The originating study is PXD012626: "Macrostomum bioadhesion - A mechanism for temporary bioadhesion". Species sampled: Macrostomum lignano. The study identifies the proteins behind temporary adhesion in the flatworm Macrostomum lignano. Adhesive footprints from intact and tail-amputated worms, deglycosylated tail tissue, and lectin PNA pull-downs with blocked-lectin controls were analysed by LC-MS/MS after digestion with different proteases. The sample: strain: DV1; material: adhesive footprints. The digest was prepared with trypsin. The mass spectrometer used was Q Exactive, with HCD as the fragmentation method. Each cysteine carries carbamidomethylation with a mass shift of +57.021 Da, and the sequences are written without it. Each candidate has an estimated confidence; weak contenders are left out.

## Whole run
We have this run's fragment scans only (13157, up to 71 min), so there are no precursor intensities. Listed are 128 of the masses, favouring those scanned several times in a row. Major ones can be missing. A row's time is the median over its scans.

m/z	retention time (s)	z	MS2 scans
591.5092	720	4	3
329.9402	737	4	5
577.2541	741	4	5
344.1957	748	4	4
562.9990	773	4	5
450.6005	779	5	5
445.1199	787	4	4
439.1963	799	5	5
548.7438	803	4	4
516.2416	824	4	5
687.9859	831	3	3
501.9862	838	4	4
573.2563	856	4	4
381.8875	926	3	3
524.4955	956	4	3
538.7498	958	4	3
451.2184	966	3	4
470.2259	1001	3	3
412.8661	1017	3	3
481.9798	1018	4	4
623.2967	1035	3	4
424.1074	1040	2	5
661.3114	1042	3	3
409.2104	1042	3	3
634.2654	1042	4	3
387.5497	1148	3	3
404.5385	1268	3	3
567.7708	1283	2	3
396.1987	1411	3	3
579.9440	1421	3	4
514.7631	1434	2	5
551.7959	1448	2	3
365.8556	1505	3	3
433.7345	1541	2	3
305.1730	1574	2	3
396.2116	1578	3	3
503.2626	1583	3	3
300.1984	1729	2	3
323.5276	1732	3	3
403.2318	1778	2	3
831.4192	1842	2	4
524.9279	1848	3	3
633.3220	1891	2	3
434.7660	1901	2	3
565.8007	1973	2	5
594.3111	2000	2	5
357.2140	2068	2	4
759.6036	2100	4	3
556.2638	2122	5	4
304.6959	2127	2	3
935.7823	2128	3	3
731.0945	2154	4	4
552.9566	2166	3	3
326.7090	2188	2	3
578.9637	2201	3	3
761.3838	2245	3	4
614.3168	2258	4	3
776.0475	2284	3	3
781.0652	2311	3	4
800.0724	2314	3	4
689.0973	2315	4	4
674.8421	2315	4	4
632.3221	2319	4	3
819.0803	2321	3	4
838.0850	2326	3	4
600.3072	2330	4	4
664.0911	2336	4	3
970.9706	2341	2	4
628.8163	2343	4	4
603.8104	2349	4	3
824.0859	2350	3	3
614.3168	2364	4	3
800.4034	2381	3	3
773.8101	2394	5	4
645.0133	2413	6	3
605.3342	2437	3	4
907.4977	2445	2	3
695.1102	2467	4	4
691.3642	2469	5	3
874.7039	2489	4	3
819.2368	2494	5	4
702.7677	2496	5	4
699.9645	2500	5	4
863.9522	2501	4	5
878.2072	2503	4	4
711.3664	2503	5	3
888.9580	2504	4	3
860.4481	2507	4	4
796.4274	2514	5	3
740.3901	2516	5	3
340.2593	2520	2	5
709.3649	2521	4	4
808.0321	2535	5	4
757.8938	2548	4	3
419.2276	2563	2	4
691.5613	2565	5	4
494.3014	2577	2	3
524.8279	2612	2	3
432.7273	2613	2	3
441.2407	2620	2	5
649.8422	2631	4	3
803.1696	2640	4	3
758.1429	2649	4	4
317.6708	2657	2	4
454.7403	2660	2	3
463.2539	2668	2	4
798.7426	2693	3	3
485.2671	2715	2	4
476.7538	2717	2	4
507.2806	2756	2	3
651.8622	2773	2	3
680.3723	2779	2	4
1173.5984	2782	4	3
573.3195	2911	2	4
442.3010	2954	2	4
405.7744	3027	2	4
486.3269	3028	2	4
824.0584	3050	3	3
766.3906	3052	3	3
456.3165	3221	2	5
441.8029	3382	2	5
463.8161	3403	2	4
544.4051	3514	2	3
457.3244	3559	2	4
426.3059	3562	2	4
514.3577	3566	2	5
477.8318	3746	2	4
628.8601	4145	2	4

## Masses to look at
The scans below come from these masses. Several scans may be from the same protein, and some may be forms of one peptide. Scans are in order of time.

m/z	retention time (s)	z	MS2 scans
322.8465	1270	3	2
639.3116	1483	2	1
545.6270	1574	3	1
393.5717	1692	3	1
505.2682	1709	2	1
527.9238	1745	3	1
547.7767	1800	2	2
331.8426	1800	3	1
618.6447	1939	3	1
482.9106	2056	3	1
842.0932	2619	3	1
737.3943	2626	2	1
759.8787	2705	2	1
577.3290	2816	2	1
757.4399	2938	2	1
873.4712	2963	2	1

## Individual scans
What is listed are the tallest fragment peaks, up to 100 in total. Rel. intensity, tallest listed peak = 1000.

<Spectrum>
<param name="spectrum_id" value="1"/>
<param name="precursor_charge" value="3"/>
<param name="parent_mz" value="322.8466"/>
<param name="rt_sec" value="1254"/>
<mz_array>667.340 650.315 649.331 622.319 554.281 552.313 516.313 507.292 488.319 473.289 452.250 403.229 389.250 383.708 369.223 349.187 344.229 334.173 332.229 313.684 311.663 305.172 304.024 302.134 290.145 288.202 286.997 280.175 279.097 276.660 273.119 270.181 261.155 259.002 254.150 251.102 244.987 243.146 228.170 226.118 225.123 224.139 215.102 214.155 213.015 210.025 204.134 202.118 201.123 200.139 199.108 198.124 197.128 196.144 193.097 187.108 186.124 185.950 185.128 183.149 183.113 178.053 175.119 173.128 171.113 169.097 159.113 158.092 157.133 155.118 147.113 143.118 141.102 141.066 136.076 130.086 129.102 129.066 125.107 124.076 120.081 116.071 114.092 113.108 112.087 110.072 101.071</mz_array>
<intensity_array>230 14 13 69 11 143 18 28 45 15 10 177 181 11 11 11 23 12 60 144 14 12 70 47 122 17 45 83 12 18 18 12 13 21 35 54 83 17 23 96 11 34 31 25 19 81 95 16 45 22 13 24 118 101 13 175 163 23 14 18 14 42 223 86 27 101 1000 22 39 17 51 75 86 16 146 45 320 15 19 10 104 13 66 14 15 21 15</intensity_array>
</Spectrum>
Sequences that fit:
1. LSVYLTDR | weak, 40%
2. LSVYTLDR | very weak, 15%
Two adjacent residues could be the other way round.
Assigned peaks, taking the likeliest candidate: imm(R-NH3) = 112.087 | imm(Y) = 136.076 | y1-NH3 = 158.092 | a2 = 173.128 | y1 = 175.119 | b2-H2O = 183.113 | b2 = 201.123 | y2-NH3 = 273.119 | y2 = 290.145 | y5 2+ = 334.173 | y6 2+ = 383.708 | y5-H2O = 649.331 | y5-NH3 = 650.315 | y5 = 667.340

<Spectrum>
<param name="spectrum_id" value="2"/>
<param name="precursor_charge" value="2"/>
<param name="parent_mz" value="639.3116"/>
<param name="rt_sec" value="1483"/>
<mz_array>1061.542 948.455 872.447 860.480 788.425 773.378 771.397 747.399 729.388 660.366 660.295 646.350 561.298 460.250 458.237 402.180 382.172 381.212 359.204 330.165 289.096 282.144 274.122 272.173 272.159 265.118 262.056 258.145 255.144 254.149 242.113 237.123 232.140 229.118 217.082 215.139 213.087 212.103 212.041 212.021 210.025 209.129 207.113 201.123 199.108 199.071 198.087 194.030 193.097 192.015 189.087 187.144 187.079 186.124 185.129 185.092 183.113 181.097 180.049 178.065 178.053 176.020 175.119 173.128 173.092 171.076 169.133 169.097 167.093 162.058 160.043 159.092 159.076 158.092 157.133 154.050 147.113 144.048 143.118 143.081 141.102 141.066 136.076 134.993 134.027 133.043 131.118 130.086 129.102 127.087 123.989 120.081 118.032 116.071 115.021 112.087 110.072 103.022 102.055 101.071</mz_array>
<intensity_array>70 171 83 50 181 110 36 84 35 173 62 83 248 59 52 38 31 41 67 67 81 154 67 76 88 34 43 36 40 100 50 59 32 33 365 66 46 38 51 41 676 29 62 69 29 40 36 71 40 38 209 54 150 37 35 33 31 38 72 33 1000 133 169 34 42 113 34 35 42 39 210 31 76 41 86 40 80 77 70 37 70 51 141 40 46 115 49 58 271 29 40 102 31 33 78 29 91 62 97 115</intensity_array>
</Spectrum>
Sequences that fit:
1. SELCQVTTSPR | very strong, 99%
Assigned peaks: imm(Q) = 101.071 | imm(E) = 102.055 | imm(R-NH3) = 112.087 | imm(C(cam)) = 133.043 | y1-NH3 = 158.092 | y1 = 175.119 | a2 = 189.087 | b2-H2O = 199.071 | b2 = 217.082 | y2-NH3 = 255.144 | y2 = 272.173 | b3 = 330.165 | y3 = 359.204 | int LCQ = 402.180 | y4 = 460.250 | y5 = 561.298 | y6 = 660.366 | y7-NH3 = 771.397 | y7 = 788.425 | y8 = 948.455 | y9 = 1061.542

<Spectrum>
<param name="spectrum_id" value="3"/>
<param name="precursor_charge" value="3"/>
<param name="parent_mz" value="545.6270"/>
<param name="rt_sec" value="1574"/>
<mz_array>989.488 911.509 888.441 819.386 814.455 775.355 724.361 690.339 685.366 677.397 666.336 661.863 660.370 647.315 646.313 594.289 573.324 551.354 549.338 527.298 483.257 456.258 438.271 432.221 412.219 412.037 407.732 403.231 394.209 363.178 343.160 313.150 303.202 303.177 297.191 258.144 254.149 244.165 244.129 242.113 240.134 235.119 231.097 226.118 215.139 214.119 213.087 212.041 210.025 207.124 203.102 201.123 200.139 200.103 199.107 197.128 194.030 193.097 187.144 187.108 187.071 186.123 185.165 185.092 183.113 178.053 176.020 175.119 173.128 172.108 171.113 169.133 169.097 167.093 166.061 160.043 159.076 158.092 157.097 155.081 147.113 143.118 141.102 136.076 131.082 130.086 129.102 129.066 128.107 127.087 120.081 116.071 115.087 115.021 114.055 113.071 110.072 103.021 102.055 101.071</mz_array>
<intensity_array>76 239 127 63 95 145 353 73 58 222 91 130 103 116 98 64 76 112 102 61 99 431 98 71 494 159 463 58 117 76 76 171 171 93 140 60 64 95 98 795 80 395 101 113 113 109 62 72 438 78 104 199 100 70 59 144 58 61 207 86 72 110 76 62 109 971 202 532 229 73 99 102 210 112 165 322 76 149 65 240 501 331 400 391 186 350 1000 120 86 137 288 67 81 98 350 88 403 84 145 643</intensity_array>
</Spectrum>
Sequences that fit:
1. (ac)-AQAPAKDPHQFVGVK | very strong, 99%
Assigned peaks: imm(Q) = 101.071 | imm(H) = 110.072 | b1 = 114.055 | imm(F) = 120.081 | y1-H2O = 129.102 | y1-NH3 = 130.086 | y1 = 147.113 | a2 = 214.119 | int APA = 240.134 | b2 = 242.113 | int PAK = 297.191 | y3 = 303.202 | b3 = 313.150 | int PHQ = 363.178 | int FVGV = 403.231 | y7 2+ = 407.732 | int PAKD = 412.219 | int QFVG = 432.221 | y8 2+ = 456.258 | y5 = 549.338 | y6-NH3 = 660.370 | y12 2+ = 661.863 | int PHQFVG = 666.336 | y6 = 677.397 | b7 = 724.361 | y7 = 814.455 | y8 = 911.509

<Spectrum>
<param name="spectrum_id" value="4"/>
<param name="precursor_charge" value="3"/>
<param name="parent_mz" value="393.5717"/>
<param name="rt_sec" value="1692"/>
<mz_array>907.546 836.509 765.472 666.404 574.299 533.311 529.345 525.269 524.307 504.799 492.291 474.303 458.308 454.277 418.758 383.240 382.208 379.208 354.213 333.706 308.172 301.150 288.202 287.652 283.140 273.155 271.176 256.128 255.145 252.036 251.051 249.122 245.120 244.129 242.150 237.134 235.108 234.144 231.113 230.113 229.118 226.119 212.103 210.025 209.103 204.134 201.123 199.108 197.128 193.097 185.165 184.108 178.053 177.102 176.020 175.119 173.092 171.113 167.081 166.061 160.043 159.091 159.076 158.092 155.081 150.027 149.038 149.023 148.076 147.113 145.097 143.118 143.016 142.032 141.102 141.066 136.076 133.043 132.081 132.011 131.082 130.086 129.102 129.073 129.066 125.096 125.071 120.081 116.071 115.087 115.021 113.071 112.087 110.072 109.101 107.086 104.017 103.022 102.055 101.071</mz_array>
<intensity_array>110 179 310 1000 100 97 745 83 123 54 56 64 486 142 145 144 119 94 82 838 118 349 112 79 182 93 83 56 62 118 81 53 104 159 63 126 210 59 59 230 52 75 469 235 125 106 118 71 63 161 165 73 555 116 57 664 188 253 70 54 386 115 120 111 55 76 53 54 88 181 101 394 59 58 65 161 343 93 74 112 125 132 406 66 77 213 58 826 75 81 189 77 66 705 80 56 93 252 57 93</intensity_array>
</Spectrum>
Sequences that fit:
1. IGTAAVHAGLLR | very strong, 99%
Assigned peaks: imm(H) = 110.072 | imm(R-NH3) = 112.087 | a2 = 143.118 | y1-NH3 = 158.092 | b2 = 171.113 | y1 = 175.119 | int GTA-H2O = 212.103 | int TAA-H2O = 226.119 | int GTA = 230.113 | int AAV = 242.150 | int TAA = 244.129 | y2-NH3 = 271.176 | y2 = 288.202 | int GTAA = 301.150 | int AVH = 308.172 | y6 2+ = 333.706 | int AAVH = 379.208 | y7 2+ = 383.240 | y8 2+ = 418.758 | y9 2+ = 454.277 | y4 = 458.308 | y10 2+ = 504.799 | y11-H2O 2+ = 524.307 | y5 = 529.345 | y11 2+ = 533.311 | y6 = 666.404 | y7 = 765.472 | y8 = 836.509 | y9 = 907.546

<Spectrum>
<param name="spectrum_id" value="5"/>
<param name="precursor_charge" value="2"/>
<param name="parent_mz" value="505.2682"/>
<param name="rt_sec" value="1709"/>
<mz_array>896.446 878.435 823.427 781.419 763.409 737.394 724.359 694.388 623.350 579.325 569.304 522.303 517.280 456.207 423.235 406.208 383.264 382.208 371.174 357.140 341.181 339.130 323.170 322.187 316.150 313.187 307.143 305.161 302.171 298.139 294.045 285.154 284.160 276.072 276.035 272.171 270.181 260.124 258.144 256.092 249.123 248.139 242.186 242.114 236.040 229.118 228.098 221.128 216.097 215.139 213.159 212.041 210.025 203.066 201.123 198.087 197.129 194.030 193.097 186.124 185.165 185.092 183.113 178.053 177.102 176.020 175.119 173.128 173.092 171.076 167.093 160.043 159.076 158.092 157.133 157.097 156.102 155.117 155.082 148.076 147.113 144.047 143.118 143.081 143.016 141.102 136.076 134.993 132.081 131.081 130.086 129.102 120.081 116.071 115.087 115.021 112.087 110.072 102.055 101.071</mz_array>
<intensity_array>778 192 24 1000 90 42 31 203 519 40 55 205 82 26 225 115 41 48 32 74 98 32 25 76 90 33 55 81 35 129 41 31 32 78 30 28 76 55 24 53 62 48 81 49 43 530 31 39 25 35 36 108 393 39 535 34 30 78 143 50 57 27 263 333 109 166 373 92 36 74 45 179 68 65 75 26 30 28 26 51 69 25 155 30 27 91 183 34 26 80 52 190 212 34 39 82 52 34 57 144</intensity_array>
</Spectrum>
Sequences that fit:
1. IDSATVTFR | very strong, 99%
Assigned peaks: imm(R-NH3) = 112.087 | imm(F) = 120.081 | int SA-CO = 131.081 | int AT-H2O = 155.082 | y1-NH3 = 158.092 | int SA = 159.076 | int AT = 173.092 | y1 = 175.119 | a2 = 201.123 | int DS = 203.066 | int TF-CO = 221.128 | b2 = 229.118 | int SAT-H2O = 242.114 | int TF = 249.123 | int SAT = 260.124 | int TVT-H2O = 284.160 | b3-H2O = 298.139 | int TVT = 302.171 | y2-NH3 = 305.161 | b3 = 316.150 | y2 = 322.187 | y7-H2O 2+ = 382.208 | y3-NH3 = 406.208 | y3 = 423.235 | y4 = 522.303 | y5 = 623.350 | y6 = 694.388 | y7-H2O = 763.409 | y7 = 781.419 | y8-H2O = 878.435 | y8 = 896.446

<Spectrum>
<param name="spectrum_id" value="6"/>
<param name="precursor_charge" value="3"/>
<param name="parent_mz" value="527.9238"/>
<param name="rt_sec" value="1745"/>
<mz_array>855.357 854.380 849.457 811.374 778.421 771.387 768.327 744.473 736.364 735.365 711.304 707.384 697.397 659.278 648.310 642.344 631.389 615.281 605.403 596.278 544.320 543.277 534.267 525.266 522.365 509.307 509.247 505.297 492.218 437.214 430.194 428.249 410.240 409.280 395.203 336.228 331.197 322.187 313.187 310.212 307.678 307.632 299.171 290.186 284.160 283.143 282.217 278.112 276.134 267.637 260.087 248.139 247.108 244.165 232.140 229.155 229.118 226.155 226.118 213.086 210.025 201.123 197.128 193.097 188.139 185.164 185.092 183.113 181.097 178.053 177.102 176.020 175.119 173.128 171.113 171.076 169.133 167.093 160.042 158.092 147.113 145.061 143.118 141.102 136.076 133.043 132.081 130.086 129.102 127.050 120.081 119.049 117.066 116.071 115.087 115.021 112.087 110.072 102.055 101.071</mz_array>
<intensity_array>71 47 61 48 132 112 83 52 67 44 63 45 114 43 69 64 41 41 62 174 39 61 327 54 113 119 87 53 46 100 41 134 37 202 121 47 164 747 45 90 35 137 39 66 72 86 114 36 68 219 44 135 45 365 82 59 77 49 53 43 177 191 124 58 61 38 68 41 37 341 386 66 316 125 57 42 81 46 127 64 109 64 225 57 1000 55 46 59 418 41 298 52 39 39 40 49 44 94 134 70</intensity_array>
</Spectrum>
Sequences that fit:
1. LGDKEVEYNPDFR | very strong, 98%
Assigned peaks: imm(E) = 102.055 | imm(R-NH3) = 112.087 | imm(F) = 120.081 | imm(Y) = 136.076 | a2 = 143.118 | y1-NH3 = 158.092 | b2 = 171.113 | y1 = 175.119 | y4 2+ = 267.637 | y2 = 322.187 | int GDKE = 430.194 | y3 = 437.214 | b5-H2O = 525.266 | y4 = 534.267 | b5 = 543.277 | b6 = 642.344 | y5 = 648.310 | b7 = 771.387 | y6 = 811.374

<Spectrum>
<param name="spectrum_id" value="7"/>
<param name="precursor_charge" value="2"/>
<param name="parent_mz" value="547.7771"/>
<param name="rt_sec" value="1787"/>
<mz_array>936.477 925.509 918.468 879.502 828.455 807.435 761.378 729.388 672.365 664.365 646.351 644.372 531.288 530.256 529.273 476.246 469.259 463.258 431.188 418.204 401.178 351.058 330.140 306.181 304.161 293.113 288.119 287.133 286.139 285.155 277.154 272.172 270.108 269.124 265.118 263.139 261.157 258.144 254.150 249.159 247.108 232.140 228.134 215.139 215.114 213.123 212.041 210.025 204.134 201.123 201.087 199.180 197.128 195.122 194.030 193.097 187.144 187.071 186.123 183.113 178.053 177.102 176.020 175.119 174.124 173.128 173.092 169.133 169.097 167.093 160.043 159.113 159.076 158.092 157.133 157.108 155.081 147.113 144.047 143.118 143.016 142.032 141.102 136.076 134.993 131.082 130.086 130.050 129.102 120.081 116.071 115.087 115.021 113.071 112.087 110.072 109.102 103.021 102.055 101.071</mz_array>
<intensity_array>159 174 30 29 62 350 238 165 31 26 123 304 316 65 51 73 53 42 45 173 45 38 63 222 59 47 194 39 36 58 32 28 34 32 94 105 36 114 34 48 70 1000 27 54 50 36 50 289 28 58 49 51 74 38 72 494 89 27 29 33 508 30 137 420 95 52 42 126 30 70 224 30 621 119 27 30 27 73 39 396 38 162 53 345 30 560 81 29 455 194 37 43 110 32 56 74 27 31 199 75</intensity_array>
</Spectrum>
Sequences that fit:
1. SAEYLLNER | very strong, 99%
Assigned peaks: imm(E) = 102.055 | imm(R-NH3) = 112.087 | a2 = 131.082 | imm(Y) = 136.076 | y1-H2O = 157.108 | y1-NH3 = 158.092 | b2 = 159.076 | y1 = 175.119 | b3-H2O = 270.108 | y2-NH3 = 287.133 | b3 = 288.119 | y2 = 304.161 | y3-NH3 = 401.178 | y3 = 418.204 | y4 = 531.288 | y5 = 644.372 | y6 = 807.435 | y7-H2O = 918.468 | y7 = 936.477

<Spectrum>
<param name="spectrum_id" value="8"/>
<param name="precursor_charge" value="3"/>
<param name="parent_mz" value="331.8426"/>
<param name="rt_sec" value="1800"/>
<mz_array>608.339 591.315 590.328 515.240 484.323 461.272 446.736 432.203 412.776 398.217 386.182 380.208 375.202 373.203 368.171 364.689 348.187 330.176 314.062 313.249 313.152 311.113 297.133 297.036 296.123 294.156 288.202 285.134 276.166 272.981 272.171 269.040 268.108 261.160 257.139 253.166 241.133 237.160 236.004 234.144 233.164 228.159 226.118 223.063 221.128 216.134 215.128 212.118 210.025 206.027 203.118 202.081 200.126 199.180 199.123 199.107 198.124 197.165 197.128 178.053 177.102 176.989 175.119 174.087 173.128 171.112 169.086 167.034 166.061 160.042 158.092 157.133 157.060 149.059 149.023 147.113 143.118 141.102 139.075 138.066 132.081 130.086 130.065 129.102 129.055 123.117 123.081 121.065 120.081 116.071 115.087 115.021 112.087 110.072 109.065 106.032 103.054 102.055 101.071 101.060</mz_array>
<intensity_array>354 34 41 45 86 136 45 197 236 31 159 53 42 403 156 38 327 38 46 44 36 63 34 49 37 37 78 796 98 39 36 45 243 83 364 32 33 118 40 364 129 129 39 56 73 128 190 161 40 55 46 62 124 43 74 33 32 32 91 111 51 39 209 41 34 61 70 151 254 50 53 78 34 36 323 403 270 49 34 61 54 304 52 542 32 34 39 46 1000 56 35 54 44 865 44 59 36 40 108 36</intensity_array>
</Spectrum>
Sequences that fit:
1. TFHFLNSK | very strong, 99%
Assigned peaks: imm(H) = 110.072 | imm(F) = 120.081 | y1-H2O = 129.102 | y1-NH3 = 130.086 | y1 = 147.113 | y2-H2O = 216.134 | a2 = 221.128 | y2 = 234.144 | y3-H2O = 330.176 | y3 = 348.187 | y6-NH3 2+ = 364.689 | b3-H2O = 368.171 | y6 2+ = 373.203 | int FLN = 375.202 | b3 = 386.182 | int HFL = 398.217 | int FHF = 432.203 | y7 2+ = 446.736 | y4 = 461.272 | b4-H2O = 515.240 | y5-H2O = 590.328 | y5-NH3 = 591.315 | y5 = 608.339

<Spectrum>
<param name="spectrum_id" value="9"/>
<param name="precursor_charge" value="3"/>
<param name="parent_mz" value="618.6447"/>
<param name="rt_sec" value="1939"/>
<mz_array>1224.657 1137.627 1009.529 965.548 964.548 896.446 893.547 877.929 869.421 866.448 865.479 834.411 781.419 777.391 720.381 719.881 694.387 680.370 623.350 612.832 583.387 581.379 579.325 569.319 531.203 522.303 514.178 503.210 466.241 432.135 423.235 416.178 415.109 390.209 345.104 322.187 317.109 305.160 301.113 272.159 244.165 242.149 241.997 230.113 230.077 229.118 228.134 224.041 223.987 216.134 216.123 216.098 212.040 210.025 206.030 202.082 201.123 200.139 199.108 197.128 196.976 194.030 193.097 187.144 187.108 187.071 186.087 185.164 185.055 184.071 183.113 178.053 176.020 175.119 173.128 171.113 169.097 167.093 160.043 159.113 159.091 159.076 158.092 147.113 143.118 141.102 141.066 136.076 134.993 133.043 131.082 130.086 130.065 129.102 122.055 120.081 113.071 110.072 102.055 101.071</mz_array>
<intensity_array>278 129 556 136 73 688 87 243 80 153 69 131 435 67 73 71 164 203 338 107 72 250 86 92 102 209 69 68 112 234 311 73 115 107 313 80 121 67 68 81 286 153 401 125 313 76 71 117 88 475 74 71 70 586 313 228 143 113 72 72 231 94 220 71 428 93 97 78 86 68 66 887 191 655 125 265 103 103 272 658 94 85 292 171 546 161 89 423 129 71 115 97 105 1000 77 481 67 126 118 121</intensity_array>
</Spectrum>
Compared with scan 5, this peptide measures about 844.39 Da heavier. Shared peaks include scan 5's y1, y2, y3, y4, y5, y6, y7 and y8.
Sequences that fit:
1. VSNDDVSKIDSATVTFR | very strong, 99%
Assigned peaks: imm(F) = 120.081 | y1-NH3 = 158.092 | a2 = 159.113 | b2-H2O = 169.097 | y1 = 175.119 | b2 = 187.108 | int ATV = 272.159 | y2-NH3 = 305.160 | int SND = 317.109 | y2 = 322.187 | int NDD = 345.104 | b4 = 416.178 | y3 = 423.235 | int SNDD = 432.135 | a5 = 503.210 | b5-NH3 = 514.178 | y4 = 522.303 | b5 = 531.203 | y10 2+ = 569.319 | y11 2+ = 612.832 | y5 = 623.350 | y6 = 694.387 | y13 2+ = 719.881 | y13 2+ isotope = 720.381 | y14 2+ = 777.391 | y7 = 781.419 | y15 2+ = 834.411 | y16-NH3 2+ = 869.421 | y16 2+ = 877.929 | y8 = 896.446 | y9 = 1009.529 | y10 = 1137.627 | y11 = 1224.657

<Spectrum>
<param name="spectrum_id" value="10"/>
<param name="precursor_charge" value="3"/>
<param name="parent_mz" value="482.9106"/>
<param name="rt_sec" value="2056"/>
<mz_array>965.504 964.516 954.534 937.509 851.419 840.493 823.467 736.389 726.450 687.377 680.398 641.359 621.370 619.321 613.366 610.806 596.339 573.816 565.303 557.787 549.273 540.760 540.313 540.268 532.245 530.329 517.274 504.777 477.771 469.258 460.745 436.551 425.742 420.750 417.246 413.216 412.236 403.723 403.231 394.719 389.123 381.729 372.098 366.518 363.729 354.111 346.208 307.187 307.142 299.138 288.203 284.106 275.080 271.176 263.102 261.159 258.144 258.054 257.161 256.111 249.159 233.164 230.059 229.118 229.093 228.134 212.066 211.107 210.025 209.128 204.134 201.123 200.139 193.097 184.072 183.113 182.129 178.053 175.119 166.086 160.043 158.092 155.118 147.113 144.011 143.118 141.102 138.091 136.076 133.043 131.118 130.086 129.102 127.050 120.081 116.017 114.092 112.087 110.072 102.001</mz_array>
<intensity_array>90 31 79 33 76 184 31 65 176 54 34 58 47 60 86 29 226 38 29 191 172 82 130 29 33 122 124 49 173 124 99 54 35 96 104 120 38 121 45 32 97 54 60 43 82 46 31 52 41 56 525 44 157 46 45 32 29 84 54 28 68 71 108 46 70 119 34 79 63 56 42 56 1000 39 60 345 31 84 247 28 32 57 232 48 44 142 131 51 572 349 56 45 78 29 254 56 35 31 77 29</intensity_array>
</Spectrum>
Sequences that fit: unidentified

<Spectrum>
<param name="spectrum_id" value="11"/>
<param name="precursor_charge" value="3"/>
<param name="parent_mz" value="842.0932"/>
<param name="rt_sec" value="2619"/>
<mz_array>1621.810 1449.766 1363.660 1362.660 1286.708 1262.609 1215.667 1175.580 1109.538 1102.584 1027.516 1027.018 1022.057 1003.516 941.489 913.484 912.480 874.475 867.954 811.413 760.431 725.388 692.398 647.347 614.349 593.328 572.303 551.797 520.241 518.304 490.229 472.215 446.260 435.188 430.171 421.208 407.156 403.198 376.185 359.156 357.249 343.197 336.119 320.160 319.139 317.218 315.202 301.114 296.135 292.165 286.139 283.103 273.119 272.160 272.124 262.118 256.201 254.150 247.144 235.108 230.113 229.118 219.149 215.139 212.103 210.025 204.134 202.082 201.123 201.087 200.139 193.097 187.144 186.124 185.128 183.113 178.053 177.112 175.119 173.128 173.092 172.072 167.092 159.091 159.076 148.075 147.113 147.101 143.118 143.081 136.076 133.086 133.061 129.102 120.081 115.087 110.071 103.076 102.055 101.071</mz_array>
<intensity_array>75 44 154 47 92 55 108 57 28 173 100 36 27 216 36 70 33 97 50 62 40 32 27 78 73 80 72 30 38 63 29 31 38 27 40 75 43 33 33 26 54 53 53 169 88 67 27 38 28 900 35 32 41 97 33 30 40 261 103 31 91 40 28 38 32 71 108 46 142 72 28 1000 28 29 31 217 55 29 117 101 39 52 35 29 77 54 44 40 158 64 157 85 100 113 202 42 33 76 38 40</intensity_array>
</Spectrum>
Sequences that fit:
1. LSAAEGNFLGDYALVENLETNKR | very strong, 99%
Assigned peaks: imm(E) = 102.055 | imm(F) = 120.081 | imm(Y) = 136.076 | a2 = 173.128 | y1 = 175.119 | b2-H2O = 183.113 | b2 = 201.123 | int SAA-H2O = 212.103 | int SAA = 230.113 | b3-H2O = 254.150 | int AAE = 272.124 | b3 = 272.160 | int EGN-H2O = 283.103 | int LGD = 286.139 | int EGN = 301.114 | a4 = 315.202 | int GNF = 319.139 | int GDY = 336.119 | b4 = 343.197 | int SAAE = 359.156 | int GDYA = 407.156 | y4 = 518.304 | y9 2+ = 551.797 | y5 = 647.347 | y12 2+ = 725.388 | y6 = 760.431 | y14 2+ = 811.413 | y15 2+ = 867.954 | y7 = 874.475 | y16 2+ = 941.489 | y8 = 1003.516 | y18 2+ = 1027.018 | y9 = 1102.584 | b22 2+ = 1175.580 | y10 = 1215.667 | y11 = 1286.708 | y12 = 1449.766 | y14 = 1621.810

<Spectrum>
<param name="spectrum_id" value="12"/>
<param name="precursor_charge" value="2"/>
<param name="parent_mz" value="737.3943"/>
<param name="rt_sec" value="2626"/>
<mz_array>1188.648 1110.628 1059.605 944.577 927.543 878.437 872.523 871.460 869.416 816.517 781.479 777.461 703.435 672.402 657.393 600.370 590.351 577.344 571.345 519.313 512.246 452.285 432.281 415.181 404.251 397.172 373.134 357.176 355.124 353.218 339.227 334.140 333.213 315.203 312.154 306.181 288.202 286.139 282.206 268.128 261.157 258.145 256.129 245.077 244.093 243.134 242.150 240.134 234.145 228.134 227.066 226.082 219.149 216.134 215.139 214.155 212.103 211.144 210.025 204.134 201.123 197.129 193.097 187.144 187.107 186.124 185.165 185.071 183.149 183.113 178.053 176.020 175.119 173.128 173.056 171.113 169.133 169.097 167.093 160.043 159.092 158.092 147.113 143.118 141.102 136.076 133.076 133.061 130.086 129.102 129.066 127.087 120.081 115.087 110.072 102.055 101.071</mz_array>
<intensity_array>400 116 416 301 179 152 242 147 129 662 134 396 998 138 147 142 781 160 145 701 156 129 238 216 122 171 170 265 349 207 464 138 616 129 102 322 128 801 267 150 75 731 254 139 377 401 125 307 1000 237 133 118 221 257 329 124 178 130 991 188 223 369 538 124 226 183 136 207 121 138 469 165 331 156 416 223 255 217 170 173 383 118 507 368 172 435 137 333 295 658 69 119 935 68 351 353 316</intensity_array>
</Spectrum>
Sequences that fit:
1. DGLEDQLLASVVSK | very strong, 99%
Assigned peaks: imm(Q) = 101.071 | imm(E) = 102.055 | y1-H2O = 129.102 | y1-NH3 = 130.086 | y1 = 147.113 | b2 = 173.056 | y2-H2O = 216.134 | y2 = 234.145 | a3 = 258.145 | b3-H2O = 268.128 | b3 = 286.139 | y3-H2O = 315.203 | y3 = 333.213 | int EDQ-H2O = 355.124 | int DQL = 357.176 | int EDQ = 373.134 | b4-H2O = 397.172 | b4 = 415.181 | y4 = 432.281 | y5 = 519.313 | y6 = 590.351 | y7 = 703.435 | y8 = 816.517 | y9-NH3 = 927.543 | y9 = 944.577 | y10 = 1059.605 | y11 = 1188.648

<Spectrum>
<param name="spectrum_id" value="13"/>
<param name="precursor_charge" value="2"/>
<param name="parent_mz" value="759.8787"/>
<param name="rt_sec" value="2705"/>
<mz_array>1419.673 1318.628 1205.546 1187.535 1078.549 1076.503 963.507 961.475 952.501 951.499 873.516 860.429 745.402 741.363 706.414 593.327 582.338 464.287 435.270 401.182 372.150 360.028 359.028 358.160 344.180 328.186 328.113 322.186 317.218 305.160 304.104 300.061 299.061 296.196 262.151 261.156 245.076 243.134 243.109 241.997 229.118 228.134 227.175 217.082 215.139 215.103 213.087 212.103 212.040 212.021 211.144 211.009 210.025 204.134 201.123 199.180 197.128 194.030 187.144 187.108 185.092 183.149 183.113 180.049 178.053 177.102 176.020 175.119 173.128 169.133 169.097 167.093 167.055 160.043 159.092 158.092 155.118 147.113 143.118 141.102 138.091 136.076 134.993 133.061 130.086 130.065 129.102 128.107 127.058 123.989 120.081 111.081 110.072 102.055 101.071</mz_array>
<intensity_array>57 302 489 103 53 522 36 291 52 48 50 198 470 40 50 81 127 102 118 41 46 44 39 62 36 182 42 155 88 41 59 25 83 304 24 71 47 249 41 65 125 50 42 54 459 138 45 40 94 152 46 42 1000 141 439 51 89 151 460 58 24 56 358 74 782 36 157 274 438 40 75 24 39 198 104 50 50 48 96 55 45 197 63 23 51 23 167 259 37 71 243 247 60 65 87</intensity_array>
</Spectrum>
Sequences that fit:
1. VTLEDTDYFLFR | very strong, 99%
Assigned peaks: imm(E) = 102.055 | imm(F) = 120.081 | imm(Y) = 136.076 | y1-NH3 = 158.092 | a2 = 173.128 | y1 = 175.119 | b2-H2O = 183.113 | b2 = 201.123 | b3-H2O = 296.196 | y2-NH3 = 305.160 | y2 = 322.186 | int TLE = 344.180 | int LED = 358.160 | y3 = 435.270 | y4 = 582.338 | y5 = 745.402 | y6 = 860.429 | y7 = 961.475 | y8 = 1076.503 | y9-H2O = 1187.535 | y9 = 1205.546 | y10 = 1318.628 | y11 = 1419.673

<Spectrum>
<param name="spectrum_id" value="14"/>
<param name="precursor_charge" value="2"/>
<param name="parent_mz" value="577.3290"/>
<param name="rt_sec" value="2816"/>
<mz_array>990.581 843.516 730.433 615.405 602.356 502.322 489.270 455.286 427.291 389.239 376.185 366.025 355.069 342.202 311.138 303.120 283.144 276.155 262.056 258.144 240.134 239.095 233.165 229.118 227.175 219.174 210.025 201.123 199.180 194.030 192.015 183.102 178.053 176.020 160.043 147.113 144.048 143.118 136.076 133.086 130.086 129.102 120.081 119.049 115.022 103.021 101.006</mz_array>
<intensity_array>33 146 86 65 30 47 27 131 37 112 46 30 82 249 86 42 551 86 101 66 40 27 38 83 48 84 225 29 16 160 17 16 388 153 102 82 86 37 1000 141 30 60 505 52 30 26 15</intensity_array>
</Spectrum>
Sequences that fit:
1. YFLDLLIEK | very strong, 99%
Assigned peaks: imm(F) = 120.081 | y1-H2O = 129.102 | y1-NH3 = 130.086 | imm(Y) = 136.076 | y1 = 147.113 | int LL-CO = 199.180 | int LD-CO = 201.123 | int LL = 227.175 | int LD = 229.118 | y2-H2O = 258.144 | y2 = 276.155 | a2 = 283.144 | b2 = 311.138 | int LDL = 342.202 | int FLD = 376.185 | y3 = 389.239 | int LDLL = 455.286 | int FLDL = 489.270 | y4 = 502.322 | y5 = 615.405 | y6 = 730.433 | y7 = 843.516 | y8 = 990.581

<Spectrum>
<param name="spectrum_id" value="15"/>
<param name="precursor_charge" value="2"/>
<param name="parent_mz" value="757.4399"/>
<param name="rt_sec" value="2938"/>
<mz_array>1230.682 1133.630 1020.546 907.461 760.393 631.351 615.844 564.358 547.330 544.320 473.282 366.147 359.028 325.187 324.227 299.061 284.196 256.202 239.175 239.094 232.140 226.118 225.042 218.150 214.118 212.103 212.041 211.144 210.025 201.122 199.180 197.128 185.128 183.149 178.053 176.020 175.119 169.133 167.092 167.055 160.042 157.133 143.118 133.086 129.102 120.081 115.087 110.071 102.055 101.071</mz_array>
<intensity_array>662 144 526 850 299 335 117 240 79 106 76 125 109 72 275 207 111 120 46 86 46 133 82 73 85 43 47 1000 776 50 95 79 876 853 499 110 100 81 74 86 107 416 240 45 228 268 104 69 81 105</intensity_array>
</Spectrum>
Sequences that fit:
1. ALVPLIFESALQGR | very strong, 99%
Assigned peaks: imm(Q) = 101.071 | imm(E) = 102.055 | imm(F) = 120.081 | a2 = 157.133 | int VP-CO = 169.133 | y1 = 175.119 | int PL-CO = 183.149 | b2 = 185.128 | int VP = 197.128 | int PL = 211.144 | y2 = 232.140 | a3 = 256.202 | b3 = 284.196 | int PLI = 324.227 | y4 = 473.282 | y5 = 544.320 | y11 2+ = 615.844 | y6 = 631.351 | y7 = 760.393 | y8 = 907.461 | y9 = 1020.546 | y10 = 1133.630 | y11 = 1230.682

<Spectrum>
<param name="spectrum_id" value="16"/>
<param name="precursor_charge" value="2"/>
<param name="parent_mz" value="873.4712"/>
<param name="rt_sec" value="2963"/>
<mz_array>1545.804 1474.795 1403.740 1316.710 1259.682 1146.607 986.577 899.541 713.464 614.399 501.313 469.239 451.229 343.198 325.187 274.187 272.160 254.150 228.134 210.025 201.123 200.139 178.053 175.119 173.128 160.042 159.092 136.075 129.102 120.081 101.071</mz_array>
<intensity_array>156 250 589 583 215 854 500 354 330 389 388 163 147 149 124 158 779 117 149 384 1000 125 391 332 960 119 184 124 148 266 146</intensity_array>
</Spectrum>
Sequences that fit:
1. SIAASGLCSWVINIVR | very strong, 99%
Assigned peaks: imm(W) = 159.092 | a2 = 173.128 | y1 = 175.119 | int IN-CO = 200.139 | b2 = 201.123 | int IN = 228.134 | b3-H2O = 254.150 | b3 = 272.160 | y2 = 274.187 | b4-H2O = 325.187 | b4 = 343.198 | b6-H2O = 469.239 | y4 = 501.313 | y5 = 614.399 | y6 = 713.464 | y7 = 899.541 | y8 = 986.577 | y9 = 1146.607 | y10 = 1259.682 | y11 = 1316.710 | y12 = 1403.740 | y13 = 1474.795 | y14 = 1545.804

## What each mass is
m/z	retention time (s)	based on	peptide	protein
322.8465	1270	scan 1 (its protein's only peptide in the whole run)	LSVYLTDR (only a guess)	Apple domain-containing protein (A0A1I8FV51), if the peptide is right (rests on one peptide)
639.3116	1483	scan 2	SELCQVTTSPR	VWFD domain-containing protein (A0A1I8IM20)
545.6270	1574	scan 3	(ac)-AQAPAKDPHQFVGVK	Small ribosomal subunit protein eS19 (A0A1I8H6S6)
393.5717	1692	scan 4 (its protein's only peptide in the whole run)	IGTAAVHAGLLR	LCCL domain-containing protein (A0A267DFT3) (rests on one peptide)
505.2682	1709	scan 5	IDSATVTFR	VWFD domain-containing protein (A0A1I8IM20)
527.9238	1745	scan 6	LGDKEVEYNPDFR	DHC_N1 domain-containing protein (A0A1I8HMD7)
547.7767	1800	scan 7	SAEYLLNER	DHC_N1 domain-containing protein (A0A1I8HMD7)
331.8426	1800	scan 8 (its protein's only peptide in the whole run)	TFHFLNSK	Large ribosomal subunit protein eL24 (A0A267EZK0) (rests on one peptide)
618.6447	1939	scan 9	VSNDDVSKIDSATVTFR	VWFD domain-containing protein (A0A1I8IM20)
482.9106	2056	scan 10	no label	-
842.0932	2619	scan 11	LSAAEGNFLGDYALVENLETNKR	DHC_N1 domain-containing protein (A0A1I8HMD7)
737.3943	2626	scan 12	DGLEDQLLASVVSK	DHC_N1 domain-containing protein (A0A1I8HMD7)
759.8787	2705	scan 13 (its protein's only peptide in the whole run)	VTLEDTDYFLFR	10 kDa heat shock protein, mitochondrial (A0A267F8P0) (rests on one peptide)
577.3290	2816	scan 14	YFLDLLIEK	DHC_N1 domain-containing protein (A0A1I8HMD7)
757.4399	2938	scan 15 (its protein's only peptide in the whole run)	ALVPLIFESALQGR	Calponin-homology (CH) domain-containing protein (A0A1I8G2Q9) (rests on one peptide)
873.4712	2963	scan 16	SIAASGLCSWVINIVR	DHC_N1 domain-containing protein (A0A1I8HMD7)

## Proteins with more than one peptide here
- Scans 2, 5 and 9: 3 peptides of VWFD domain-containing protein (A0A1I8IM20). These scans cover residues 727-737 and 2114-2130 of its 2343 residues.
- Scans 6, 7, 11, 12, 14 and 16: 6 peptides of DHC_N1 domain-containing protein (A0A1I8HMD7). These scans cover residues 2717-2725, 3280-3288, 3516-3531, 3795-3807, 3837-3850 and 3884-3906 of its 4262 residues.